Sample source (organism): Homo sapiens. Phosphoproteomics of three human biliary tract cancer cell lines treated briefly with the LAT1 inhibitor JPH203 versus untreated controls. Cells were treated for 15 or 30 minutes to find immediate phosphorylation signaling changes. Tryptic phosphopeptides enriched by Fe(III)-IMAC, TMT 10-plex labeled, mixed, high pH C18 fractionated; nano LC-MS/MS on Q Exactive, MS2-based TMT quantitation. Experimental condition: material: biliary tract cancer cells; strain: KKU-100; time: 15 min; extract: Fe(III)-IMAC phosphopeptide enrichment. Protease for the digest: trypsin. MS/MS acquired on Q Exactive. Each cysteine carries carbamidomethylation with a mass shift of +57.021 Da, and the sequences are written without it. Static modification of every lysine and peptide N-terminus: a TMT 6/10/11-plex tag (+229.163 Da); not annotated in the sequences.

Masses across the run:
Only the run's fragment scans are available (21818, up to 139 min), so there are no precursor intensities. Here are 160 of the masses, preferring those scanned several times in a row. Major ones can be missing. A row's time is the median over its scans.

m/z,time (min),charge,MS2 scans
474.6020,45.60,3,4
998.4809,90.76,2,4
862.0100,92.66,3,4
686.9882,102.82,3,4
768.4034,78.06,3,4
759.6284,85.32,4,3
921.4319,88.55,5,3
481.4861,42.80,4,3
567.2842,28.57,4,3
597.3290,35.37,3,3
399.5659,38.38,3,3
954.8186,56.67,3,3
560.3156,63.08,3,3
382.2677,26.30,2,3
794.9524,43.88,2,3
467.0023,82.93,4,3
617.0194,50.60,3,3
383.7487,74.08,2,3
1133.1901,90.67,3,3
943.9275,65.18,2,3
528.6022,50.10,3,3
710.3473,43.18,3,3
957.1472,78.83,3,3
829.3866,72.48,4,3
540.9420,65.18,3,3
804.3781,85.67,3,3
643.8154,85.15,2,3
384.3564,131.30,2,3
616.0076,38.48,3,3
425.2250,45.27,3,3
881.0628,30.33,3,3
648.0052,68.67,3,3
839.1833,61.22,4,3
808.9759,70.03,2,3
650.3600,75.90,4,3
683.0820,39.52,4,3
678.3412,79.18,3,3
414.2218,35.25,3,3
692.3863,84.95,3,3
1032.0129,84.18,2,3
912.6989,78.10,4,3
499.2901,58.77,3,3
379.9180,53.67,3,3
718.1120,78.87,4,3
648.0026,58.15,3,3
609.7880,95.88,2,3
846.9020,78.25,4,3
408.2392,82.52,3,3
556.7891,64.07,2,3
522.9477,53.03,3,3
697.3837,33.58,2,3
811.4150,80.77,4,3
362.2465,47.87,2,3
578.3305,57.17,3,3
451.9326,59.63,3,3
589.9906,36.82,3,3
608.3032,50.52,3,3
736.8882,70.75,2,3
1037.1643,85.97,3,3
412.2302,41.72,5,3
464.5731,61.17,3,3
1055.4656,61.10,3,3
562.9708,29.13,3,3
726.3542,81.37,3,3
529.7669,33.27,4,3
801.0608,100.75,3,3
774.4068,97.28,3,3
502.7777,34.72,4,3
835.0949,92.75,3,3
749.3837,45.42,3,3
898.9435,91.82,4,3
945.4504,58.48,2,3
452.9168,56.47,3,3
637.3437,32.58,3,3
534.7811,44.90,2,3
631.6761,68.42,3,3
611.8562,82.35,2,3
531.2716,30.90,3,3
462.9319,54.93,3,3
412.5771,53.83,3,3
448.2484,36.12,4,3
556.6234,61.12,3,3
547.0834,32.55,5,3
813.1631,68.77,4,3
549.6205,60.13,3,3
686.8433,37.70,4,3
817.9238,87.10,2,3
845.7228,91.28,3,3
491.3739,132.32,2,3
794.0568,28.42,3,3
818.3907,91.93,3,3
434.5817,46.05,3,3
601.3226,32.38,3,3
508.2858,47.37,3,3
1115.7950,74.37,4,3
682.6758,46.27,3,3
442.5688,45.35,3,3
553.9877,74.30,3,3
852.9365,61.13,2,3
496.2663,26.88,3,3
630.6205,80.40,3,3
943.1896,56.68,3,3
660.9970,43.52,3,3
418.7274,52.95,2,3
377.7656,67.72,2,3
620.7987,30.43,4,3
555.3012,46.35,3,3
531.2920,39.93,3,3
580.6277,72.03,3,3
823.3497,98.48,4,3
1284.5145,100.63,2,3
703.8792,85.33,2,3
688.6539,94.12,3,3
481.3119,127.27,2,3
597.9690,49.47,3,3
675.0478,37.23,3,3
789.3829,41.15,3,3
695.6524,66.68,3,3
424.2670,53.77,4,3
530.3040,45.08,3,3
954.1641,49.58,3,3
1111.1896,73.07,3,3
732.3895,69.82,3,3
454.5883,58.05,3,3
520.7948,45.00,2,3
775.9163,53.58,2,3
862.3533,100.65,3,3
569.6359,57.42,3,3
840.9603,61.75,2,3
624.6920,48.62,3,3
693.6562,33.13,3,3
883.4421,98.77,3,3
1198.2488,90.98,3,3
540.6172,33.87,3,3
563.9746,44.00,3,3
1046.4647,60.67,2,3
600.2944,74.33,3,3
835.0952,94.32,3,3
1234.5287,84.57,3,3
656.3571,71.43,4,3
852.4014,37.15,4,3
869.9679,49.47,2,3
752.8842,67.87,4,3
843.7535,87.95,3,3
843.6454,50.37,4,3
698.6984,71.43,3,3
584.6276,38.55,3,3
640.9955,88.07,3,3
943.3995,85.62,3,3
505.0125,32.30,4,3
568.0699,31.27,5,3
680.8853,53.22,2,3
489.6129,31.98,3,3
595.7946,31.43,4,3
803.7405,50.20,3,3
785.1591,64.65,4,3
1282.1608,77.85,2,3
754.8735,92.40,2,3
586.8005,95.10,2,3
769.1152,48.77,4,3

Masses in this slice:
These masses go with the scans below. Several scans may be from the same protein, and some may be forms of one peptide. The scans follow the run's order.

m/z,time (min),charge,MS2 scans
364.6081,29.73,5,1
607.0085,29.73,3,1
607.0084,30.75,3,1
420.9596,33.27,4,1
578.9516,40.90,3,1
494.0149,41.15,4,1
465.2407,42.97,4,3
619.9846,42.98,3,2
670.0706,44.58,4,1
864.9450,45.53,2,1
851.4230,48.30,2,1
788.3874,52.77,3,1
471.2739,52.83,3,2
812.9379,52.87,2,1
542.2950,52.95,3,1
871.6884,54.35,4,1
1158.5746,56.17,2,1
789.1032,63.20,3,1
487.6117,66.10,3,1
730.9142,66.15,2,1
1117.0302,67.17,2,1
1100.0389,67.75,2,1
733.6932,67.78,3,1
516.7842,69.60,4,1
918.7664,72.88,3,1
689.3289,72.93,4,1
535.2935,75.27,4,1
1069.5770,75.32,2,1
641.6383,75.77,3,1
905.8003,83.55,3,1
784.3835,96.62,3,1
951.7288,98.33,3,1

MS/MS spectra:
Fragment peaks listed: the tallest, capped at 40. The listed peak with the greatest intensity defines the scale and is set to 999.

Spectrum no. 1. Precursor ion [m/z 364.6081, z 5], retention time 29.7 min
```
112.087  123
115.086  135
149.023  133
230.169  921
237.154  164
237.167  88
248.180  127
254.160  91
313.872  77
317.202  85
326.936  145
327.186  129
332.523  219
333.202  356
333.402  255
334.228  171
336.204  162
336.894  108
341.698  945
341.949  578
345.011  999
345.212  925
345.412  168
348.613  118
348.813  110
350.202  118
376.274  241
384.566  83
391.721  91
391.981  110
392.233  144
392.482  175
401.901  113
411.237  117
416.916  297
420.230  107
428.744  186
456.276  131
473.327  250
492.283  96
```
Fragment annotation: 376.274 (y1 +K); 473.327 (y2 +P); 237.167 (y2^2+); 313.872 (y6^3+); 317.202 (b1 +S); 237.154 (b2^2+ +R); 350.202 (b4^2+ +PE); 456.276 (b2-NH3); 391.721 (b5-H3PO4^2+); 420.230 (b6-H3PO4^2+); 345.011 (p-H3PO4^5+); 112.087 (imm. R-NH3); 230.169 (intact tag); 345.212 (p-H3PO4^5+ isotope); 345.412 (p-H3PO4^5+ 2nd isotope)
Putative IDs: {"SRPET(ph)GRPRPK": "99%"}
Source protein: Small ribosomal subunit protein eS10 (RPS10, P46783) (or a close relative)

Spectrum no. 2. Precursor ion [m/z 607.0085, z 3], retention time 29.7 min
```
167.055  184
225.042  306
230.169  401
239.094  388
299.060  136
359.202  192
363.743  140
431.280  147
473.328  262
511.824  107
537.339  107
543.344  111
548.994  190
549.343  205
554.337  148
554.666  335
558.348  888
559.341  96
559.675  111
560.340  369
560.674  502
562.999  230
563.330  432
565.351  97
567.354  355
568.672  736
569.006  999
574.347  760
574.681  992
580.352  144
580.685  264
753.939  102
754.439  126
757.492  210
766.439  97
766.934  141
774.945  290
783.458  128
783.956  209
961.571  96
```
Fragment annotation: 473.328 (y2 +PK); 363.743 (y4^2+ +PR); 511.824 (y7-H3PO4^2+); 574.347 (p-H3PO4^3+); 230.169 (intact tag); 574.681 (p-H3PO4^3+ isotope)
Putative IDs: {"SRPET(ph)GRPRPK": "60%", "S(ph)RPETGRPRPK": "30%"}
Localization is not certain.
Source protein: Small ribosomal subunit protein eS10 (RPS10, P46783) (or a close relative)

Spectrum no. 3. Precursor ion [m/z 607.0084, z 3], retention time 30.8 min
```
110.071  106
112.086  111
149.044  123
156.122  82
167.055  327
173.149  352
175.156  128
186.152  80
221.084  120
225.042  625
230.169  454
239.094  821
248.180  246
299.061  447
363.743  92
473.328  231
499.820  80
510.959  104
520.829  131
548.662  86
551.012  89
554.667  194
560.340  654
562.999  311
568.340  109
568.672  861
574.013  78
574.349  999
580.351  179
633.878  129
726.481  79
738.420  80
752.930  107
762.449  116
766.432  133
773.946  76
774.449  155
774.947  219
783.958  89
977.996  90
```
Fragment annotation: 473.328 (y2 +PK); 726.481 (y4 +PR); 363.743 (y4^2+); 520.829 (y7^2+ +TGR); 633.878 (y9^2+ +PE); 574.349 (p-H3PO4^3+); 112.086 (imm. R-NH3); 230.169 (intact tag)
Putative IDs: {"S(ph)RPETGRPRPK": "90%"}
Source protein: Small ribosomal subunit protein eS10 (RPS10, P46783) (or a close relative)

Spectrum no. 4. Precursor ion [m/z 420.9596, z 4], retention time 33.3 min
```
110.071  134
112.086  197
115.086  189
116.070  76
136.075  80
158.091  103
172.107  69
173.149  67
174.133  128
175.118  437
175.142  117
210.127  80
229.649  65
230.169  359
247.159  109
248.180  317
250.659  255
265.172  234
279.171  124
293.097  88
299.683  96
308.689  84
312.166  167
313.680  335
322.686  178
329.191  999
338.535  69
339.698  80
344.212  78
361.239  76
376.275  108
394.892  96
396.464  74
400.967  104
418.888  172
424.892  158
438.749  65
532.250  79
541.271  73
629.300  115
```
Fragment annotation: no ion series assigned
Putative IDs: no reliable match

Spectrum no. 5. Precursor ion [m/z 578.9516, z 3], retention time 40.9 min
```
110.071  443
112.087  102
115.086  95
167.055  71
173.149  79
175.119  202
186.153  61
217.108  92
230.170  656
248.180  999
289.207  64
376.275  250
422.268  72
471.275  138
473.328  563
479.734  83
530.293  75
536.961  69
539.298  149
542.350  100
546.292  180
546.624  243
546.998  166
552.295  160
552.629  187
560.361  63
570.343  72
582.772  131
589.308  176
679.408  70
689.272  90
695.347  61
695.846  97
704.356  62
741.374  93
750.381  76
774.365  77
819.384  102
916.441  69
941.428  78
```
Fragment annotation: no ion series assigned
Putative IDs: unidentified

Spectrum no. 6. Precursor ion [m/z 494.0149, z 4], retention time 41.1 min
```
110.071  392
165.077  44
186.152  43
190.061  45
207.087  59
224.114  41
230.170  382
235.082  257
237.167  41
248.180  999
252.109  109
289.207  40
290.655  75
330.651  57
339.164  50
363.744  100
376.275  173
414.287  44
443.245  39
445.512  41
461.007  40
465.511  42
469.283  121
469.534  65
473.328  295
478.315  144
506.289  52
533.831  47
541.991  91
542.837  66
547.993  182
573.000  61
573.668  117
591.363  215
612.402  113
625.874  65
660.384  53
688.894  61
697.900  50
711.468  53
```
Fragment annotation: 376.275 (y1 +K); 473.328 (y2 +P); 237.167 (y2^2+); 414.287 (y5^2+ +VVR); 478.315 (y6^2+ +Q); 542.837 (y7^2+ +E); 591.363 (y8^2+ +P); 612.402 (y3-NH3); 711.468 (y4-NH3); 533.831 (y7-H2O^2+); 625.874 (y9-H3PO4^2+); 697.900 (y11-H3PO4^2+); 110.071 (imm. H); 230.170 (intact tag)
Putative IDs: {"NHGSS(ph)PEQVVRPK": "95%", "NHGS(ph)SPEQVVRPK": "5%"}
Localization is not certain.
Source protein: E3 ubiquitin-protein ligase Praja-2 (PJA2, O43164)

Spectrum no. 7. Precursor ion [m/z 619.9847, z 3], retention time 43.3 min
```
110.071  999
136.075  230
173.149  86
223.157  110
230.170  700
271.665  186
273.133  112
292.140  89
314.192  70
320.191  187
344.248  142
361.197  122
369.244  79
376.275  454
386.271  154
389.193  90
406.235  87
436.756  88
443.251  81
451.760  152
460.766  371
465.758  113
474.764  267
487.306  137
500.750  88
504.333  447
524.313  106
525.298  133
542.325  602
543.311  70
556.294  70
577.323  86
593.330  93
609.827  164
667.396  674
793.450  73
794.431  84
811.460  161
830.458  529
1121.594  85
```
Fragment annotation: 376.275 (y1 +K); 504.333 (y2 +Q); 667.396 (y3 +Y); 830.458 (y4 +Y); 1121.594 (y7 +PGH); 609.827 (y8^2+ +P); 386.271 (b1 +R); 487.306 (y2-NH3); 542.325 (b3-H3PO4); 271.665 (b3-H3PO4^2+); 320.191 (b4-H3PO4^2+); 793.450 (b6-H3PO4); 465.758 (b7-H3PO4^2+); 292.140 (internal PGH); 389.193 (internal PPGH); 110.071 (imm. H); 136.075 (imm. Y); 230.170 (intact tag)
Putative IDs: {"RSS(ph)PPGHYYQK": "90%", "RS(ph)SPPGHYYQK": "5%"}
Localization is not certain.
Source protein: OCIA domain-containing protein 1 (OCIAD1, Q9NX40)

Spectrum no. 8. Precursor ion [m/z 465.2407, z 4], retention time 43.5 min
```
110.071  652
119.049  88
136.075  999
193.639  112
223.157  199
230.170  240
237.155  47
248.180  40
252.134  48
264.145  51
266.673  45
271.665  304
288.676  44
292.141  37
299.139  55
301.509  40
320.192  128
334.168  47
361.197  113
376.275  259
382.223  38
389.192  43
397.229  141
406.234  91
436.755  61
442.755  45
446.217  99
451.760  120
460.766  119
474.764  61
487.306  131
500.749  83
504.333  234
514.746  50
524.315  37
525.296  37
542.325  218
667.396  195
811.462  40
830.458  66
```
Same neutral mass as scan 7, at another charge and at about the same time. Shared peaks include that scan's y1, y2, y3 and y4.
Fragment annotation: 376.275 (y1 +K); 504.333 (y2 +Q); 667.396 (y3 +Y); 830.458 (y4 +Y); 193.639 (b1^2+ +R); 237.155 (b2^2+ +S); 446.217 (b6^2+); 514.746 (b7^2+ +H); 487.306 (y2-NH3); 542.325 (b3-H3PO4); 271.665 (b3-H3PO4^2+); 320.192 (b4-H3PO4^2+); 397.229 (b6-H3PO4^2+); 252.134 (internal PPG); 292.141 (internal PGH); 389.192 (internal PPGH); 110.071 (imm. H); 136.075 (imm. Y); 230.170 (intact tag)
Putative IDs: {"RSS(ph)PPGHYYQK": "95%"}
Source protein: OCIA domain-containing protein 1 (OCIAD1, Q9NX40)

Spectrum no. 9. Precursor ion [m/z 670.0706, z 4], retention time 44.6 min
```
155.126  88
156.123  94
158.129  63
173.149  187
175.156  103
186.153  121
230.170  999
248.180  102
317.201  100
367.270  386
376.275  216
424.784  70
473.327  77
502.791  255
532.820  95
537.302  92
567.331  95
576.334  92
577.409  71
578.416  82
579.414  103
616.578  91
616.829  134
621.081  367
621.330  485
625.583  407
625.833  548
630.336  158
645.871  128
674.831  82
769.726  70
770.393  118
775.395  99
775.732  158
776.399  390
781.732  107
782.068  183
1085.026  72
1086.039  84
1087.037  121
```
Fragment annotation: 376.275 (y1 +K); 367.270 (y2^2+ +K); 424.784 (y3^2+ +D); 532.820 (y5^2+ +SE); 317.201 (b1 +S); 502.791 (b6^2+); 567.331 (y6-H3PO4^2+); 537.302 (b7-H3PO4^2+); 674.831 (b9-H3PO4^2+); 230.170 (intact tag)
Putative IDs: {"STGKGDS(ph)CDS(ph)SEDKK": "80%", "STGKGDS(ph)CDSS(ph)EDKK": "15%"}
Localization is not certain.
Source protein: Transcriptional regulator ATRX (ATRX, P46100)

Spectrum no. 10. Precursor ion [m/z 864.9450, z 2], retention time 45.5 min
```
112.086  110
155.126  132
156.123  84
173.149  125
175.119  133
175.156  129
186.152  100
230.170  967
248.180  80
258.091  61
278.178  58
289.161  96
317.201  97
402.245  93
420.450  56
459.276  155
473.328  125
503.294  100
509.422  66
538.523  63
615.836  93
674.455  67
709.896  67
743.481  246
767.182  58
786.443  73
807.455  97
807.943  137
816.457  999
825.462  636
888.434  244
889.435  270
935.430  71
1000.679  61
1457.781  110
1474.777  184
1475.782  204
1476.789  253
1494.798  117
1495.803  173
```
Fragment annotation: 175.119 (y1 +R); 289.161 (y3 +GG); 402.245 (y4 +L); 503.294 (y5 +T); 888.434 (y8 +PCQ); 317.201 (b1 +S); 674.455 (b2 +K); 743.481 (b3-H3PO4); 112.086 (imm. R-NH3); 230.170 (intact tag); 889.435 (y8 isotope)
Putative IDs: {"SKS(ph)PCQTLGGR": "99%"}
Source protein: TERF1-interacting nuclear factor 2 (TINF2, Q9BSI4)

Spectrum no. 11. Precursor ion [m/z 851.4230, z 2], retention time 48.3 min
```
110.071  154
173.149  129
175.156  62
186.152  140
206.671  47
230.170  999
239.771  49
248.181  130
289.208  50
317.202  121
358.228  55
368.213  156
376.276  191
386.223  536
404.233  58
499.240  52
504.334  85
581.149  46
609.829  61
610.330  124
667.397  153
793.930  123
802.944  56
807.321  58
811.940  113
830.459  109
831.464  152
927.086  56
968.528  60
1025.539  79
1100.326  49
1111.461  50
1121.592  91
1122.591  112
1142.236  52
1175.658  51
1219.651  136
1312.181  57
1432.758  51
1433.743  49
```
Relative to scan 7, the neutral mass is about 156.10 Da lighter. The peaks in common include that scan's y1, y2, y3, y4, y7 and y8^2+.
Fragment annotation: 376.276 (y1 +K); 504.334 (y2 +Q); 667.397 (y3 +Y); 830.459 (y4 +Y); 1121.592 (y7 +PGH); 609.829 (y8^2+ +P); 317.202 (b1 +S); 386.223 (b2-H3PO4); 289.208 (a1); 110.071 (imm. H); 230.170 (intact tag); 1122.591 (y7 isotope)
Putative IDs: {"SS(ph)PPGHYYQK": "99%"}
Source protein: OCIA domain-containing protein 1 (OCIAD1, Q9NX40)

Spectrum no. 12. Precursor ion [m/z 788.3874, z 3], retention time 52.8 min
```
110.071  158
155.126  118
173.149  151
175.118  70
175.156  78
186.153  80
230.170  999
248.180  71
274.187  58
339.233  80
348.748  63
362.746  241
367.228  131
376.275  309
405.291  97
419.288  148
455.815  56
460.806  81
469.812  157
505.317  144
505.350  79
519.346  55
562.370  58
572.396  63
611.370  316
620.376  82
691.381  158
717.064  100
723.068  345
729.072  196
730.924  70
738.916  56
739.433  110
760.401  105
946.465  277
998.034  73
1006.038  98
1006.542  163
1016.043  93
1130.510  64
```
Fragment annotation: 376.275 (y1 +K); 505.317 (y2 +E); 691.381 (y4 +GE); 367.228 (b1 +H); 362.746 (b2^2+ +K); 419.288 (b3^2+ +L); 469.812 (b4^2+ +T); 519.346 (b5^2+ +V); 760.401 (y5-H3PO4); 946.465 (y7-H3PO4); 460.806 (b4-H2O^2+); 611.370 (b7-H3PO4^2+); 339.233 (a1); 572.396 (internal KLT); 110.071 (imm. H); 230.170 (intact tag)
Putative IDs: {"HKLTVS(ph)DGES(ph)GEEK": "95%", "HKLT(ph)VSDGES(ph)GEEK": "5%"}
Localization is not certain.
Source protein: Transcriptional regulator ATRX (ATRX, P46100)

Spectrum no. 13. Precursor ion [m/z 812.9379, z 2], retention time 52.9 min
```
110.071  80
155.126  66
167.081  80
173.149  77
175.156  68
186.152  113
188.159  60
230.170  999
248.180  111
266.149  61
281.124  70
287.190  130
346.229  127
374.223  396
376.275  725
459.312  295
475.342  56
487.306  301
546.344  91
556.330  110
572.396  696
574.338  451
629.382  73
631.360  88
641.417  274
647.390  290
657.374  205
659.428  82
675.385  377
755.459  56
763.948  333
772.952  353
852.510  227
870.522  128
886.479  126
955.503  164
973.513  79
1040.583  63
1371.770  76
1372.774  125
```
Fragment annotation: 376.275 (y1 +K); 475.342 (y2 +V); 572.396 (y3 +P); 287.190 (b1 +G); 374.223 (b2 +S); 487.306 (b3 +I); 574.338 (b4 +S); 675.385 (b5 +T); 886.479 (b7 +PN); 641.417 (y4-H3PO4); 755.459 (y5-H3PO4); 852.510 (y6-H3PO4); 1040.583 (y8-H3PO4); 556.330 (b4-H2O); 657.374 (b5-H2O); 955.503 (b8-H3PO4); 346.229 (a2); 459.312 (a3); 546.344 (a4); 647.390 (a5); 763.948 (p-H3PO4^2+); 230.170 (intact tag)
Putative IDs: {"GSISTPNS(ph)PVK": "99%"}
Source protein: Tetratricopeptide repeat protein 28 (TTC28, Q96AY4)

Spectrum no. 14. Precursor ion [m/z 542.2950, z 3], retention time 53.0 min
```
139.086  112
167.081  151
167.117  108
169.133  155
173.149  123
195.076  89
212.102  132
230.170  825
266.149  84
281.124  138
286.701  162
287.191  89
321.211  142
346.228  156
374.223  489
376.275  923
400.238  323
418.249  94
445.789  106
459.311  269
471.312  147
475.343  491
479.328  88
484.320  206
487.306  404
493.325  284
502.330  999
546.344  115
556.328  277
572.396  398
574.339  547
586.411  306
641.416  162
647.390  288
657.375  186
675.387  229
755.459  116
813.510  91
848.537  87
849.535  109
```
The same neutral mass as scan 13, in a different charge state and at about the same time. Recurring here: that scan's b1, b2, b3, b4, b5, y1, y2 and y3.
Fragment annotation: 376.275 (y1 +K); 475.343 (y2 +V); 572.396 (y3 +P); 286.701 (y3^2+); 287.191 (b1 +G); 374.223 (b2 +S); 487.306 (b3 +I); 574.339 (b4 +S); 675.387 (b5 +T); 641.416 (y4-H3PO4); 321.211 (y4-H3PO4^2+); 755.459 (y5-H3PO4); 556.328 (b4-H2O); 657.375 (b5-H2O); 346.228 (a2); 459.311 (a3); 546.344 (a4); 647.390 (a5); 212.102 (internal PN); 230.170 (intact tag)
Putative IDs: {"GSISTPNS(ph)PVK": "99%"}
Source protein: Tetratricopeptide repeat protein 28 (TTC28, Q96AY4)

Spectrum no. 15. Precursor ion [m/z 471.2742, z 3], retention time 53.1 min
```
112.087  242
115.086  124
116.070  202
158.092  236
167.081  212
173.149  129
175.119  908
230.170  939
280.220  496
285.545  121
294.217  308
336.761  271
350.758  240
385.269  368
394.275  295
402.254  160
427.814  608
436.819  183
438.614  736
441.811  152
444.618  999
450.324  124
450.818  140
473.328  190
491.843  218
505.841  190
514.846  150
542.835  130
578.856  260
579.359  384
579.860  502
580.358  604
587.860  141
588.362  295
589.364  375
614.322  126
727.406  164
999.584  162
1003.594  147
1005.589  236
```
Fragment annotation: 175.119 (y1 +R); 294.217 (b1^2+ +K); 350.758 (b2^2+ +L); 158.092 (y1-NH3); 614.322 (y5-H3PO4); 727.406 (y6-H3PO4); 385.269 (b3-H3PO4^2+); 441.811 (b4-H3PO4^2+); 505.841 (b5-H3PO4^2+); 438.614 (p-H3PO4^3+); 112.087 (imm. R-NH3); 230.170 (intact tag)
Putative IDs: {"KLS(ph)LQER": "98%"}
Source protein: Calcium/calmodulin-dependent protein kinase kinase 1 (CAMKK1, Q8N5S9) (or a close relative)

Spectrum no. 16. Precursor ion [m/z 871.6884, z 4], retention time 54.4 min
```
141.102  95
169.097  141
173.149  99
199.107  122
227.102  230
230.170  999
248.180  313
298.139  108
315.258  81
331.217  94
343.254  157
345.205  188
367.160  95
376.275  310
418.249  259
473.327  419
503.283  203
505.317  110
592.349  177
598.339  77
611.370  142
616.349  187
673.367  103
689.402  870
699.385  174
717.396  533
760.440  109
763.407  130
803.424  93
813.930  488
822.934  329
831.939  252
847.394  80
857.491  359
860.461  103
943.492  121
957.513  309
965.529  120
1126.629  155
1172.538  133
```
Fragment annotation: 376.275 (y1 +K); 505.317 (y2 +E); 592.349 (y3 +S); 689.402 (y4 +P); 345.205 (y4^2+); 760.440 (y5 +A); 857.491 (y6 +P); 1126.629 (y9 +PAT); 331.217 (b1 +T); 418.249 (b2 +S); 616.349 (b4 +PT); 717.396 (b5 +T); 943.492 (b7 +PE); 598.339 (b4-H2O); 699.385 (b5-H2O); 141.102 (internal PA-CO); 169.097 (internal PA); 199.107 (internal PT); 227.102 (internal PE); 298.139 (internal PEA); 803.424 (internal PCTSK); 230.170 (intact tag)
Putative IDs: {"TSPTTPEASATNS(ph)PCTSKPATPAPSEK isolated at M+1": "45%", "TSPTTPEAS(ph)ATNSPCTSKPATPAPSEK isolated at M+1": "20%", "TSPTTPEASATNSPCTS(ph)KPATPAPSEK isolated at M+1": "10%", "TSPTTPEASAT(ph)NSPCTSKPATPAPSEK isolated at M+1": "5%"}
Localization is not certain.
Source protein: Chromodomain-helicase-DNA-binding protein 3 (CHD3, Q12873), if the peptide is right

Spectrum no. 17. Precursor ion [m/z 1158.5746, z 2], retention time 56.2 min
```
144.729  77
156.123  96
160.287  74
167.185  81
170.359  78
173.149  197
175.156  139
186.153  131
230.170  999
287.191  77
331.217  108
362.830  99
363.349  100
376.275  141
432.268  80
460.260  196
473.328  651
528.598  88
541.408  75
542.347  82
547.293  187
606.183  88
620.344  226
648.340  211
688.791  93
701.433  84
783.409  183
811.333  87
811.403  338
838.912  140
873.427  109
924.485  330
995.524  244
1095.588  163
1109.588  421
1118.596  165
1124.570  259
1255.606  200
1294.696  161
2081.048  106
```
Fragment annotation: 376.275 (y1 +K); 473.328 (y2 +P); 331.217 (b1 +T); 460.260 (b2 +E); 547.293 (b3 +S); 648.340 (b4 +T); 811.403 (b5 +Y); 924.485 (b6 +L); 995.524 (b7 +A); 1124.570 (b8 +E); 1255.606 (b9 +M); 838.912 (b12^2+ +HRQ); 542.347 (y3-H3PO4); 1294.696 (y9-H3PO4); 873.427 (b13-H3PO4^2+); 432.268 (a2); 620.344 (a4); 783.409 (a5); 1109.588 (p-H3PO4^2+); 230.170 (intact tag)
Putative IDs: {"TESTYLAEMHRQS(ph)PK": "99%"}
Source protein: Protein Aster-B (GRAMD1B, Q3KR37)

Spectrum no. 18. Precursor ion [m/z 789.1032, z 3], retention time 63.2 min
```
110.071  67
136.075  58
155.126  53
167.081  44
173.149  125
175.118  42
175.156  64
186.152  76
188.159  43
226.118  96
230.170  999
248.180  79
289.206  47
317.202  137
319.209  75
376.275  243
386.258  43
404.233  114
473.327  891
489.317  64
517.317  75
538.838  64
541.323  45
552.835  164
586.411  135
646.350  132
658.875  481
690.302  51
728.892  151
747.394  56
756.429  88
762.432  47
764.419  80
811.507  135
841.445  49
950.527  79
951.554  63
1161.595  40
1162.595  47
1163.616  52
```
Fragment annotation: 376.275 (y1 +K); 473.327 (y2 +P); 586.411 (y3 +L); 317.202 (b1 +S); 404.233 (b2 +S); 517.317 (b3 +I); 552.835 (b6^2+ +ETK); 658.875 (b8^2+ +PD); 289.206 (a1); 489.317 (a3); 226.118 (internal PQ); 230.170 (intact tag)
Putative IDs: {"SSIETKPDAS(ph)PQLPK": "99%"}
Source protein: Protein Aster-B (GRAMD1B, Q3KR37)

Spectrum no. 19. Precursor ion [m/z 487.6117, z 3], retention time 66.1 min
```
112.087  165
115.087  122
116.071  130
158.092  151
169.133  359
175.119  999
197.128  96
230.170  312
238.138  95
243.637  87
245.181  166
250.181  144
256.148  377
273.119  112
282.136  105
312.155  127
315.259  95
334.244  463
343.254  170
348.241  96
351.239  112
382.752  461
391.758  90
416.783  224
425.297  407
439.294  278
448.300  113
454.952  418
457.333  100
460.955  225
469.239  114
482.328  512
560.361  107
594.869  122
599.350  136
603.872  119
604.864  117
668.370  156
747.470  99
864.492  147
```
Fragment annotation: 175.119 (y1 +R); 243.637 (y4^2+ +PVD); 599.350 (y5 +L); 343.254 (b1 +I); 250.181 (b2^2+ +R); 348.241 (b4^2+ +PV); 158.092 (y1-NH3); 273.119 (y2-NH3); 469.239 (y4-NH3); 668.370 (y6-H3PO4); 864.492 (y8-H3PO4); 482.328 (b2-NH3); 382.752 (b5-H3PO4^2+); 439.294 (b6-H3PO4^2+); 594.869 (b9-H3PO4^2+); 315.259 (a1); 454.952 (p-H3PO4^3+); 169.133 (internal PV-CO); 197.128 (internal PV); 312.155 (internal PVD); 112.087 (imm. R-NH3); 230.170 (intact tag)
Putative IDs: {"IRPVS(ph)LPVDR": "99%"}
Source protein: Rho GTPase-activating protein 29 (ARHGAP29, Q52LW3)

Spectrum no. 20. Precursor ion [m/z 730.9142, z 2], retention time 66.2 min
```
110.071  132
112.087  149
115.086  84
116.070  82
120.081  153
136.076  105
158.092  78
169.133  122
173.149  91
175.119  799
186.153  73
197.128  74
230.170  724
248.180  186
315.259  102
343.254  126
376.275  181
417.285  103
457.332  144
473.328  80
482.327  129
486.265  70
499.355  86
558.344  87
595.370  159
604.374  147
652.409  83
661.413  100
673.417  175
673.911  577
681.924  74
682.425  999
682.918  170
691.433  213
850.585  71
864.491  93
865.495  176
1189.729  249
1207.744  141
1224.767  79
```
Fragment annotation: 175.119 (y1 +R); 486.265 (y4 +PVD); 343.254 (b1 +I); 499.355 (b2 +R); 158.092 (y1-NH3); 864.491 (y8-H3PO4); 482.327 (b2-NH3); 315.259 (a1); 681.924 (p-H3PO4^2+); 112.087 (imm. R-NH3); 230.170 (intact tag)
Putative IDs: {"IRPVS(ph)LPVDR": "90%"}
Source protein: Rho GTPase-activating protein 29 (ARHGAP29, Q52LW3)

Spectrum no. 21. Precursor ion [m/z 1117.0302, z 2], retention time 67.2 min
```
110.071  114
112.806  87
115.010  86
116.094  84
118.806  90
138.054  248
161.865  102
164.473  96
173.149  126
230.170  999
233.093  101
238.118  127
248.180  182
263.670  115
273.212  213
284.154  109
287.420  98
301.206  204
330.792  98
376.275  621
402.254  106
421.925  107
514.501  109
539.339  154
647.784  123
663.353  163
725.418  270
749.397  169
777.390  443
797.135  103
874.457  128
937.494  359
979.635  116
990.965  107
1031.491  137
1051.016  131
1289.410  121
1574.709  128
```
Fragment annotation: 376.275 (y1 +K); 539.339 (y2 +Y); 725.418 (y3 +W); 937.494 (y5 +PD); 301.206 (b1 +A); 402.254 (b2 +T); 663.353 (b5 +SSS); 777.390 (b6 +N); 874.457 (b7 +P); 273.212 (a1); 749.397 (a6); 230.170 (intact tag)
Putative IDs: {"ATSSSNPSS(ph)PAPDWYK": "75%", "ATSSSNPS(ph)SPAPDWYK": "20%"}
Localization is not certain.
Source protein: Transcriptional regulator ATRX (ATRX, P46100)

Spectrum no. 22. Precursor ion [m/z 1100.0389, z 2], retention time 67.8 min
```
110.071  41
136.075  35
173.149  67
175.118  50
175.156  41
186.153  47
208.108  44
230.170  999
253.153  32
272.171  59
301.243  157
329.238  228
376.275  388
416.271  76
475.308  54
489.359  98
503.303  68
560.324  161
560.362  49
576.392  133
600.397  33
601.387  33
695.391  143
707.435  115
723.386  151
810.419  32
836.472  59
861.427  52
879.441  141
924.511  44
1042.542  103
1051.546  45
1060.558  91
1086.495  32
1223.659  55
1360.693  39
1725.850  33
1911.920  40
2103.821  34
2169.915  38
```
Fragment annotation: 376.275 (y1 +K); 489.359 (y2 +I); 576.392 (y3 +S); 707.435 (y4 +M); 836.472 (y5 +E); 329.238 (b1 +V); 416.271 (b2 +S); 503.303 (b3 +S); 560.324 (b4 +G); 723.386 (b5 +Y); 810.419 (b6 +S); 879.441 (b7-H3PO4); 301.243 (a1); 475.308 (a3); 695.391 (a5); 136.075 (imm. Y); 230.170 (intact tag)
Putative IDs: {"VSSGYSS(ph)PTTSEMSIK": "75%", "VSSGYSSPTTS(ph)EMSIK": "10%", "VSSGYSSPTT(ph)SEMSIK": "5%", "VSSGYSSPT(ph)TSEMSIK": "5%"}
Localization is not certain.
Source protein: Tetratricopeptide repeat protein 28 (TTC28, Q96AY4)

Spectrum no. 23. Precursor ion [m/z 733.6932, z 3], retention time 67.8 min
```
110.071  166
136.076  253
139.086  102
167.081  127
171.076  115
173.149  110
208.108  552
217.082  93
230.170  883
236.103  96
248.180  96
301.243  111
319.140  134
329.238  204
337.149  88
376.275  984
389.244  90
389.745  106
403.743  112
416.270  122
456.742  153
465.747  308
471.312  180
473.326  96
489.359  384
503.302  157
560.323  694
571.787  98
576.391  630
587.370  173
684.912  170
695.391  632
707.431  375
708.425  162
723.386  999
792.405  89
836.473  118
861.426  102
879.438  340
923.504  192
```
Fragment annotation: 376.275 (y1 +K); 489.359 (y2 +I); 576.391 (y3 +S); 707.431 (y4 +M); 836.473 (y5 +E); 923.504 (y6 +S); 329.238 (b1 +V); 416.270 (b2 +S); 503.302 (b3 +S); 560.323 (b4 +G); 723.386 (b5 +Y); 792.405 (b6-H2O); 879.438 (b7-H3PO4); 301.243 (a1); 695.391 (a5); 217.082 (internal SE); 136.076 (imm. Y); 230.170 (intact tag)
Putative IDs: {"VSSGYSS(ph)PTTSEMSIK": "80%", "VSSGYS(ph)SPTTSEMSIK": "15%"}
Localization is not certain.
Source protein: Tetratricopeptide repeat protein 28 (TTC28, Q96AY4)

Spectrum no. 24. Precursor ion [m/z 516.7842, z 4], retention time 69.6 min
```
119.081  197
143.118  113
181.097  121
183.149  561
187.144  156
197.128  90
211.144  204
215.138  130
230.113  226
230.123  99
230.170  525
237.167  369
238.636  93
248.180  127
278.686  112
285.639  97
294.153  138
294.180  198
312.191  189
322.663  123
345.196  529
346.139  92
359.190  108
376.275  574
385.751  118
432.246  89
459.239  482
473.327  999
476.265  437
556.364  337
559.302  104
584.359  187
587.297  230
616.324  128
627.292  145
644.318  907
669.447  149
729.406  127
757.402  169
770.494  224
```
Fragment annotation: no ion series assigned
Putative IDs: none found

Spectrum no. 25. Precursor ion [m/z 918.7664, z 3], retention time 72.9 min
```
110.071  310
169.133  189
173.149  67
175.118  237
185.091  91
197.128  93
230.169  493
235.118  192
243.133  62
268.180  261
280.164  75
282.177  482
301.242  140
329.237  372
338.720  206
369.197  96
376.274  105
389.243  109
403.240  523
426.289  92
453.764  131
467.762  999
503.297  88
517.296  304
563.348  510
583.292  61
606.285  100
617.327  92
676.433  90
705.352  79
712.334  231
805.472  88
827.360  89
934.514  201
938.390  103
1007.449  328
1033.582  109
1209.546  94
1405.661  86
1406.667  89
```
Fragment annotation: 175.118 (y1 +R); 369.197 (y3 +GH); 583.292 (y5 +DV); 712.334 (y6 +E); 827.360 (y7 +D); 329.237 (b1 +V); 426.289 (b2 +P); 563.348 (b3 +H); 282.177 (b3^2+); 676.433 (b4 +L); 338.720 (b4^2+); 805.472 (b5 +E); 403.240 (b5^2+); 934.514 (b6 +E); 467.762 (b6^2+); 1033.582 (b7 +V); 517.296 (b7^2+); 1007.449 (y9-H3PO4); 1209.546 (y11-H3PO4); 1405.661 (y13-H3PO4); 617.327 (b9-H2O^2+); 301.242 (a1); 169.133 (internal PV-CO); 185.091 (internal SP); 197.128 (internal PV); 235.118 (internal PH); 243.133 (internal LE); 606.285 (internal PHLEE); 705.352 (internal PHLEEV); 110.071 (imm. H); 230.169 (intact tag); 1406.667 (y13-H3PO4 isotope)
Putative IDs: {"VPHLEEVMSPVTTPT(ph)DEDVGHR": "65%", "VPHLEEVMSPVTT(ph)PTDEDVGHR": "15%", "VPHLEEVMS(ph)PVTTPTDEDVGHR": "5%"}
Localization is not certain.
Source protein: Protein Aster-B (GRAMD1B, Q3KR37)

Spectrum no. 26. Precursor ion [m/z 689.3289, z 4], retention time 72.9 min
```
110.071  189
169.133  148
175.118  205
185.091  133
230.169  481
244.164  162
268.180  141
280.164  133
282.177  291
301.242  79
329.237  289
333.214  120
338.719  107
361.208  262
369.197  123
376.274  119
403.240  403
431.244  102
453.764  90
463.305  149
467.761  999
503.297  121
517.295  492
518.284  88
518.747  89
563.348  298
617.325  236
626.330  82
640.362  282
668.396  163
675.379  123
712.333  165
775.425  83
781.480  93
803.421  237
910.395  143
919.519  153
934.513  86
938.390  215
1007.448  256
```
Fragment annotation: 175.118 (y1 +R); 369.197 (y3 +GH); 712.333 (y6 +EDV); 329.237 (b1 +V); 563.348 (b3 +PH); 282.177 (b3^2+); 338.719 (b4^2+ +L); 403.240 (b5^2+ +E); 934.513 (b6 +E); 467.761 (b6^2+); 517.295 (b7^2+ +V); 626.330 (b9^2+ +MS); 910.395 (y8-H3PO4); 1007.448 (y9-H3PO4); 617.325 (b9-H2O^2+); 301.242 (a1); 185.091 (internal SP); 110.071 (imm. H); 230.169 (intact tag)
Putative IDs: {"VPHLEEVMSPVTTPT(ph)DEDVGHR": "85%", "VPHLEEVMSPVTT(ph)PTDEDVGHR": "5%"}
Localization is not certain.
Source protein: Protein Aster-B (GRAMD1B, Q3KR37)

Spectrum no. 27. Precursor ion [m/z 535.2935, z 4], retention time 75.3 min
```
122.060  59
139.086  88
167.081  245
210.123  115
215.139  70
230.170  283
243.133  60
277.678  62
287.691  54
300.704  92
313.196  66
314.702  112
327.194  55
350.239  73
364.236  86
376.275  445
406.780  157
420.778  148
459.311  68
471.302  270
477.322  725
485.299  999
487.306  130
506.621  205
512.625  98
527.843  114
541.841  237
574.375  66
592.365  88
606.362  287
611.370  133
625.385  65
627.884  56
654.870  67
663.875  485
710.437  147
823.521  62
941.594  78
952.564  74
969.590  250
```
Fragment annotation: 376.275 (y1 +K); 477.322 (y2 +T); 574.375 (y3 +P); 287.691 (y3^2+); 314.702 (b3^2+ +LRE); 364.236 (b4^2+ +V); 420.778 (b5^2+ +I); 969.590 (b6 +E); 485.299 (b6^2+); 541.841 (b7^2+ +I); 606.362 (b8^2+ +E); 663.875 (b9^2+ +D); 459.311 (y2-H2O); 611.370 (b3-NH3); 710.437 (b4-NH3); 823.521 (b5-NH3); 952.564 (b6-NH3); 654.870 (b9-H2O^2+); 941.594 (a6); 215.139 (internal IE-CO); 243.133 (internal IE); 230.170 (intact tag)
Putative IDs: {"LREVIEIEDAS(ph)PTK": "99%"}
Source protein: Transcriptional regulator ATRX (ATRX, P46100)

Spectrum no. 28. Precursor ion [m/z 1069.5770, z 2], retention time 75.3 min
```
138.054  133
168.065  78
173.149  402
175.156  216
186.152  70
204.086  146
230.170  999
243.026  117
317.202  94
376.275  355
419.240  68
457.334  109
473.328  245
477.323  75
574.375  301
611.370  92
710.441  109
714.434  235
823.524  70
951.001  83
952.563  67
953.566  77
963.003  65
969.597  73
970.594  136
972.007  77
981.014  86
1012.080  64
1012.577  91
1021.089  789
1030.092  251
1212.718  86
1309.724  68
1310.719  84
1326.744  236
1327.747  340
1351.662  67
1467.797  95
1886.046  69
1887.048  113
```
The same neutral mass as scan 27, in a different charge state and at about the same time. Shared peaks include scan 27's b6, y1, y2 and y3.
Fragment annotation: 376.275 (y1 +K); 477.323 (y2 +T); 574.375 (y3 +P); 969.597 (b6); 1326.744 (b9 +IED); 714.434 (y5-H3PO4); 611.370 (b3-NH3); 710.441 (b4-NH3); 823.524 (b5-NH3); 952.563 (b6-NH3); 1309.724 (b9-NH3); 230.170 (intact tag); 953.566 (b6-NH3 isotope); 1310.719 (b9-NH3 isotope); 1327.747 (b9 isotope)
Putative IDs: {"LREVIEIEDAS(ph)PTK": "90%"}
Source protein: Transcriptional regulator ATRX (ATRX, P46100)

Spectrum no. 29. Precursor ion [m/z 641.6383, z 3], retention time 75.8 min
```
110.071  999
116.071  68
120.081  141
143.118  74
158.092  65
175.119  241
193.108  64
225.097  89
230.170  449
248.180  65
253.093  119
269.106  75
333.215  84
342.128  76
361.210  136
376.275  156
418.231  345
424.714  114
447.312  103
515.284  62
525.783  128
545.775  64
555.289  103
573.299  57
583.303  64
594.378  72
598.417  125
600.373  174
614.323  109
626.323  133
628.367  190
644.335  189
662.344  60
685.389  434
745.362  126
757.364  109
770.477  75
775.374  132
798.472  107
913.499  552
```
Fragment annotation: 175.119 (y1 +R); 361.210 (b1 +M); 418.231 (b2 +G); 515.284 (b3 +P); 628.367 (b4 +L); 685.389 (b5 +G); 798.472 (b6 +L); 913.499 (b7 +D); 525.783 (b8^2+ +H); 158.092 (y1-NH3); 573.299 (y5-H3PO4); 644.335 (y6-H3PO4); 775.374 (y7-H3PO4); 333.215 (a1); 600.373 (a4); 770.477 (a6); 225.097 (internal DH-CO); 253.093 (internal DH); 269.106 (internal HM); 110.071 (imm. H); 230.170 (intact tag)
Putative IDs: {"MGPLGLDHMASS(ph)IER": "50%", "MGPLGLDHMAS(ph)SIER": "45%"}
Localization is not certain.
Source protein: Heterogeneous nuclear ribonucleoprotein M (HNRNPM, P52272)

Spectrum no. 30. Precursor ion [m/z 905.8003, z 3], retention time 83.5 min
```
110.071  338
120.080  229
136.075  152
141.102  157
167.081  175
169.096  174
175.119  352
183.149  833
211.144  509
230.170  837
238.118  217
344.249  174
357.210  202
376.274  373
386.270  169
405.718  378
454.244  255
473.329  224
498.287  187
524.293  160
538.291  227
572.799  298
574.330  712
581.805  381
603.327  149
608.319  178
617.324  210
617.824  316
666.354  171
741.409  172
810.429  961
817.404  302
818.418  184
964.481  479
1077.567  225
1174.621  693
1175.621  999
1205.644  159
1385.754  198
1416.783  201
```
Fragment annotation: 175.119 (y1 +R); 574.330 (y5); 964.481 (y9); 1077.567 (y10 +L); 1174.621 (y11 +P); 386.270 (b1 +R); 741.409 (b4 +EPE); 498.287 (b2-NH3); 810.429 (b5-H3PO4); 405.718 (b5-H3PO4^2+); 454.244 (b6-H3PO4^2+); 538.291 (b8-H3PO4^2+); 581.805 (b9-H3PO4^2+); 617.324 (b10-H3PO4^2+); 141.102 (internal PA-CO); 169.096 (internal PA); 183.149 (internal PI-CO); 211.144 (internal PI); 120.080 (imm. F); 230.170 (intact tag); 617.824 (b10-H3PO4^2+ isotope); 1175.621 (y11 isotope)
Putative IDs: {"REPES(ph)PPASAPIPLFGADTIGQR": "90%"}
Source protein: Tetratricopeptide repeat protein 28 (TTC28, Q96AY4)

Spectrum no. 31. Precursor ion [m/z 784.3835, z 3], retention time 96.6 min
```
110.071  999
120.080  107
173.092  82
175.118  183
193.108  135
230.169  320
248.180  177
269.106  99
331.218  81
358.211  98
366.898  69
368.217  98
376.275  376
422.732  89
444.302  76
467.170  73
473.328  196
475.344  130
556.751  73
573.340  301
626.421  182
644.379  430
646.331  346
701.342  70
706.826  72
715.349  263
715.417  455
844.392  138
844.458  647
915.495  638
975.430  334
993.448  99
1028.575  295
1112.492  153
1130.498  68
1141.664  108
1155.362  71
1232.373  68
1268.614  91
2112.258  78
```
Fragment annotation: 175.118 (y1 +R); 646.331 (y5); 331.218 (b1 +T); 444.302 (b2 +I); 573.340 (b3 +E); 644.379 (b4 +A); 715.417 (b5 +A); 844.458 (b6 +E); 915.495 (b7 +A); 1028.575 (b8 +L); 1141.664 (b9 +L); 715.349 (y6-H3PO4); 844.392 (y7-H3PO4); 975.430 (y8-H3PO4); 1112.492 (y9-H3PO4); 556.751 (y9-H3PO4^2+); 269.106 (internal HM); 110.071 (imm. H); 230.169 (intact tag)
Putative IDs: {"TIEAAEALLHMES(ph)PTCLR": "98%"}
Source protein: ETS-related transcription factor Elf-2 (ELF2, Q15723)

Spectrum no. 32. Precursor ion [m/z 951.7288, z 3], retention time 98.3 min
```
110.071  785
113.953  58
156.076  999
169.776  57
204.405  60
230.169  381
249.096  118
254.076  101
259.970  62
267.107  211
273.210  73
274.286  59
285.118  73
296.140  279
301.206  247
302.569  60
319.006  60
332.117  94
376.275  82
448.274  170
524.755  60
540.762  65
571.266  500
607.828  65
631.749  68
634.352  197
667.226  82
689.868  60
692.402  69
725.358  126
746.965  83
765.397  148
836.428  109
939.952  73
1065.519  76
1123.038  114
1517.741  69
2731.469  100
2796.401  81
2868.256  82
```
Fragment annotation: 156.076 (y1 +H); 285.118 (y2 +E); 301.206 (b1 +A); 448.274 (b2 +F); 634.352 (b3 +W); 765.397 (b4 +M); 836.428 (b5 +A); 725.358 (b11^2+); 267.107 (y2-H2O); 273.210 (a1); 110.071 (imm. H); 230.169 (intact tag)
Putative IDs: {"AFWMAIGGDRDEIEGLS(ph)S(ph)DEEH": "90%"}
Source protein: Alpha- and gamma-adaptin-binding protein p34 (AAGAB, Q6PD74)

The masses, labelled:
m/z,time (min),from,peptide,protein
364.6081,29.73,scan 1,SRPET(ph)GRPRPK,RPS10 (or a close relative)
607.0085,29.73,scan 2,SRPET(ph)GRPRPK (site uncertain),RPS10 (or a close relative)
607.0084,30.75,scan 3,S(ph)RPETGRPRPK,RPS10 (or a close relative)
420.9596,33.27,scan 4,no label,-
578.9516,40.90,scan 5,no label,-
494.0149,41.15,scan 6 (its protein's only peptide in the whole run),NHGSS(ph)PEQVVRPK (site uncertain),PJA2 (rests on one peptide)
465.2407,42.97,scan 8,RSS(ph)PPGHYYQK,OCIAD1
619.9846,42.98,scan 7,RSS(ph)PPGHYYQK (site uncertain),OCIAD1
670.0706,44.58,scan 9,STGKGDS(ph)CDS(ph)SEDKK (site uncertain),ATRX
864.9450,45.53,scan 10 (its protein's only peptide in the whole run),SKS(ph)PCQTLGGR,TINF2 (rests on one peptide)
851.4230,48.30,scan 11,SS(ph)PPGHYYQK,OCIAD1
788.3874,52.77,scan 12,HKLTVS(ph)DGES(ph)GEEK (site uncertain),ATRX
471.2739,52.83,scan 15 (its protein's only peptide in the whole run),KLS(ph)LQER,CAMKK1 (or a close relative) (rests on one peptide)
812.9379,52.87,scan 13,GSISTPNS(ph)PVK,TTC28
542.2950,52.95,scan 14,GSISTPNS(ph)PVK,TTC28
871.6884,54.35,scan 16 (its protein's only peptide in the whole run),TSPTTPEASATNS(ph)PCTSKPATPAPSEK isolated at M+1 (only a guess),"CHD3, if the peptide is right (rests on one peptide)"
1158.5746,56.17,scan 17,TESTYLAEMHRQS(ph)PK,GRAMD1B
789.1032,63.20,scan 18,SSIETKPDAS(ph)PQLPK,GRAMD1B
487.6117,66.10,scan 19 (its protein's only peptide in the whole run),IRPVS(ph)LPVDR,ARHGAP29 (rests on one peptide)
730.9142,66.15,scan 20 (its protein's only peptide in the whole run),IRPVS(ph)LPVDR,ARHGAP29 (rests on one peptide)
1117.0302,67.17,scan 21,ATSSSNPSS(ph)PAPDWYK (site uncertain),ATRX
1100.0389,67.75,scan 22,VSSGYSS(ph)PTTSEMSIK (site uncertain),TTC28
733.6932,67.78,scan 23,VSSGYSS(ph)PTTSEMSIK (site uncertain),TTC28
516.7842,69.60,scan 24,no label,-
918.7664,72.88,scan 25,VPHLEEVMSPVTTPT(ph)DEDVGHR (site uncertain),GRAMD1B
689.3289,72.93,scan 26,VPHLEEVMSPVTTPT(ph)DEDVGHR (site uncertain),GRAMD1B
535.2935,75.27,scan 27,LREVIEIEDAS(ph)PTK,ATRX
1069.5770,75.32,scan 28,LREVIEIEDAS(ph)PTK,ATRX
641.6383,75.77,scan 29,MGPLGLDHMASS(ph)IER (site uncertain),HNRNPM
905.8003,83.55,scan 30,REPES(ph)PPASAPIPLFGADTIGQR,TTC28
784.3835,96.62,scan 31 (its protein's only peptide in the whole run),TIEAAEALLHMES(ph)PTCLR,ELF2 (rests on one peptide)
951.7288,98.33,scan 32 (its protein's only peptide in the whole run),AFWMAIGGDRDEIEGLS(ph)S(ph)DEEH,AAGAB (rests on one peptide)

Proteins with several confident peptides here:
- Scans 7, 8 and 11: 2 peptides of OCIA domain-containing protein 1 (OCIAD1, Q9NX40). These scans cover residues 121-131 of its 245 residues.
- Scans 9, 12, 21, 27 and 28: 4 peptides of Transcriptional regulator ATRX (ATRX, P46100). These scans cover residues 1067-1081, 1343-1356, 1517-1530 and 1988-2003 of its 2492 residues.
- Scans 13, 14, 22, 23 and 30: 3 peptides of Tetratricopeptide repeat protein 28 (TTC28, Q96AY4). These scans cover residues 24-46, 2101-2111 and 2245-2260 of its 2481 residues.
- Scans 17, 18, 25 and 26: 3 peptides of Protein Aster-B (GRAMD1B, Q3KR37). These scans cover residues 265-279, 538-552 and 573-594 of its 738 residues.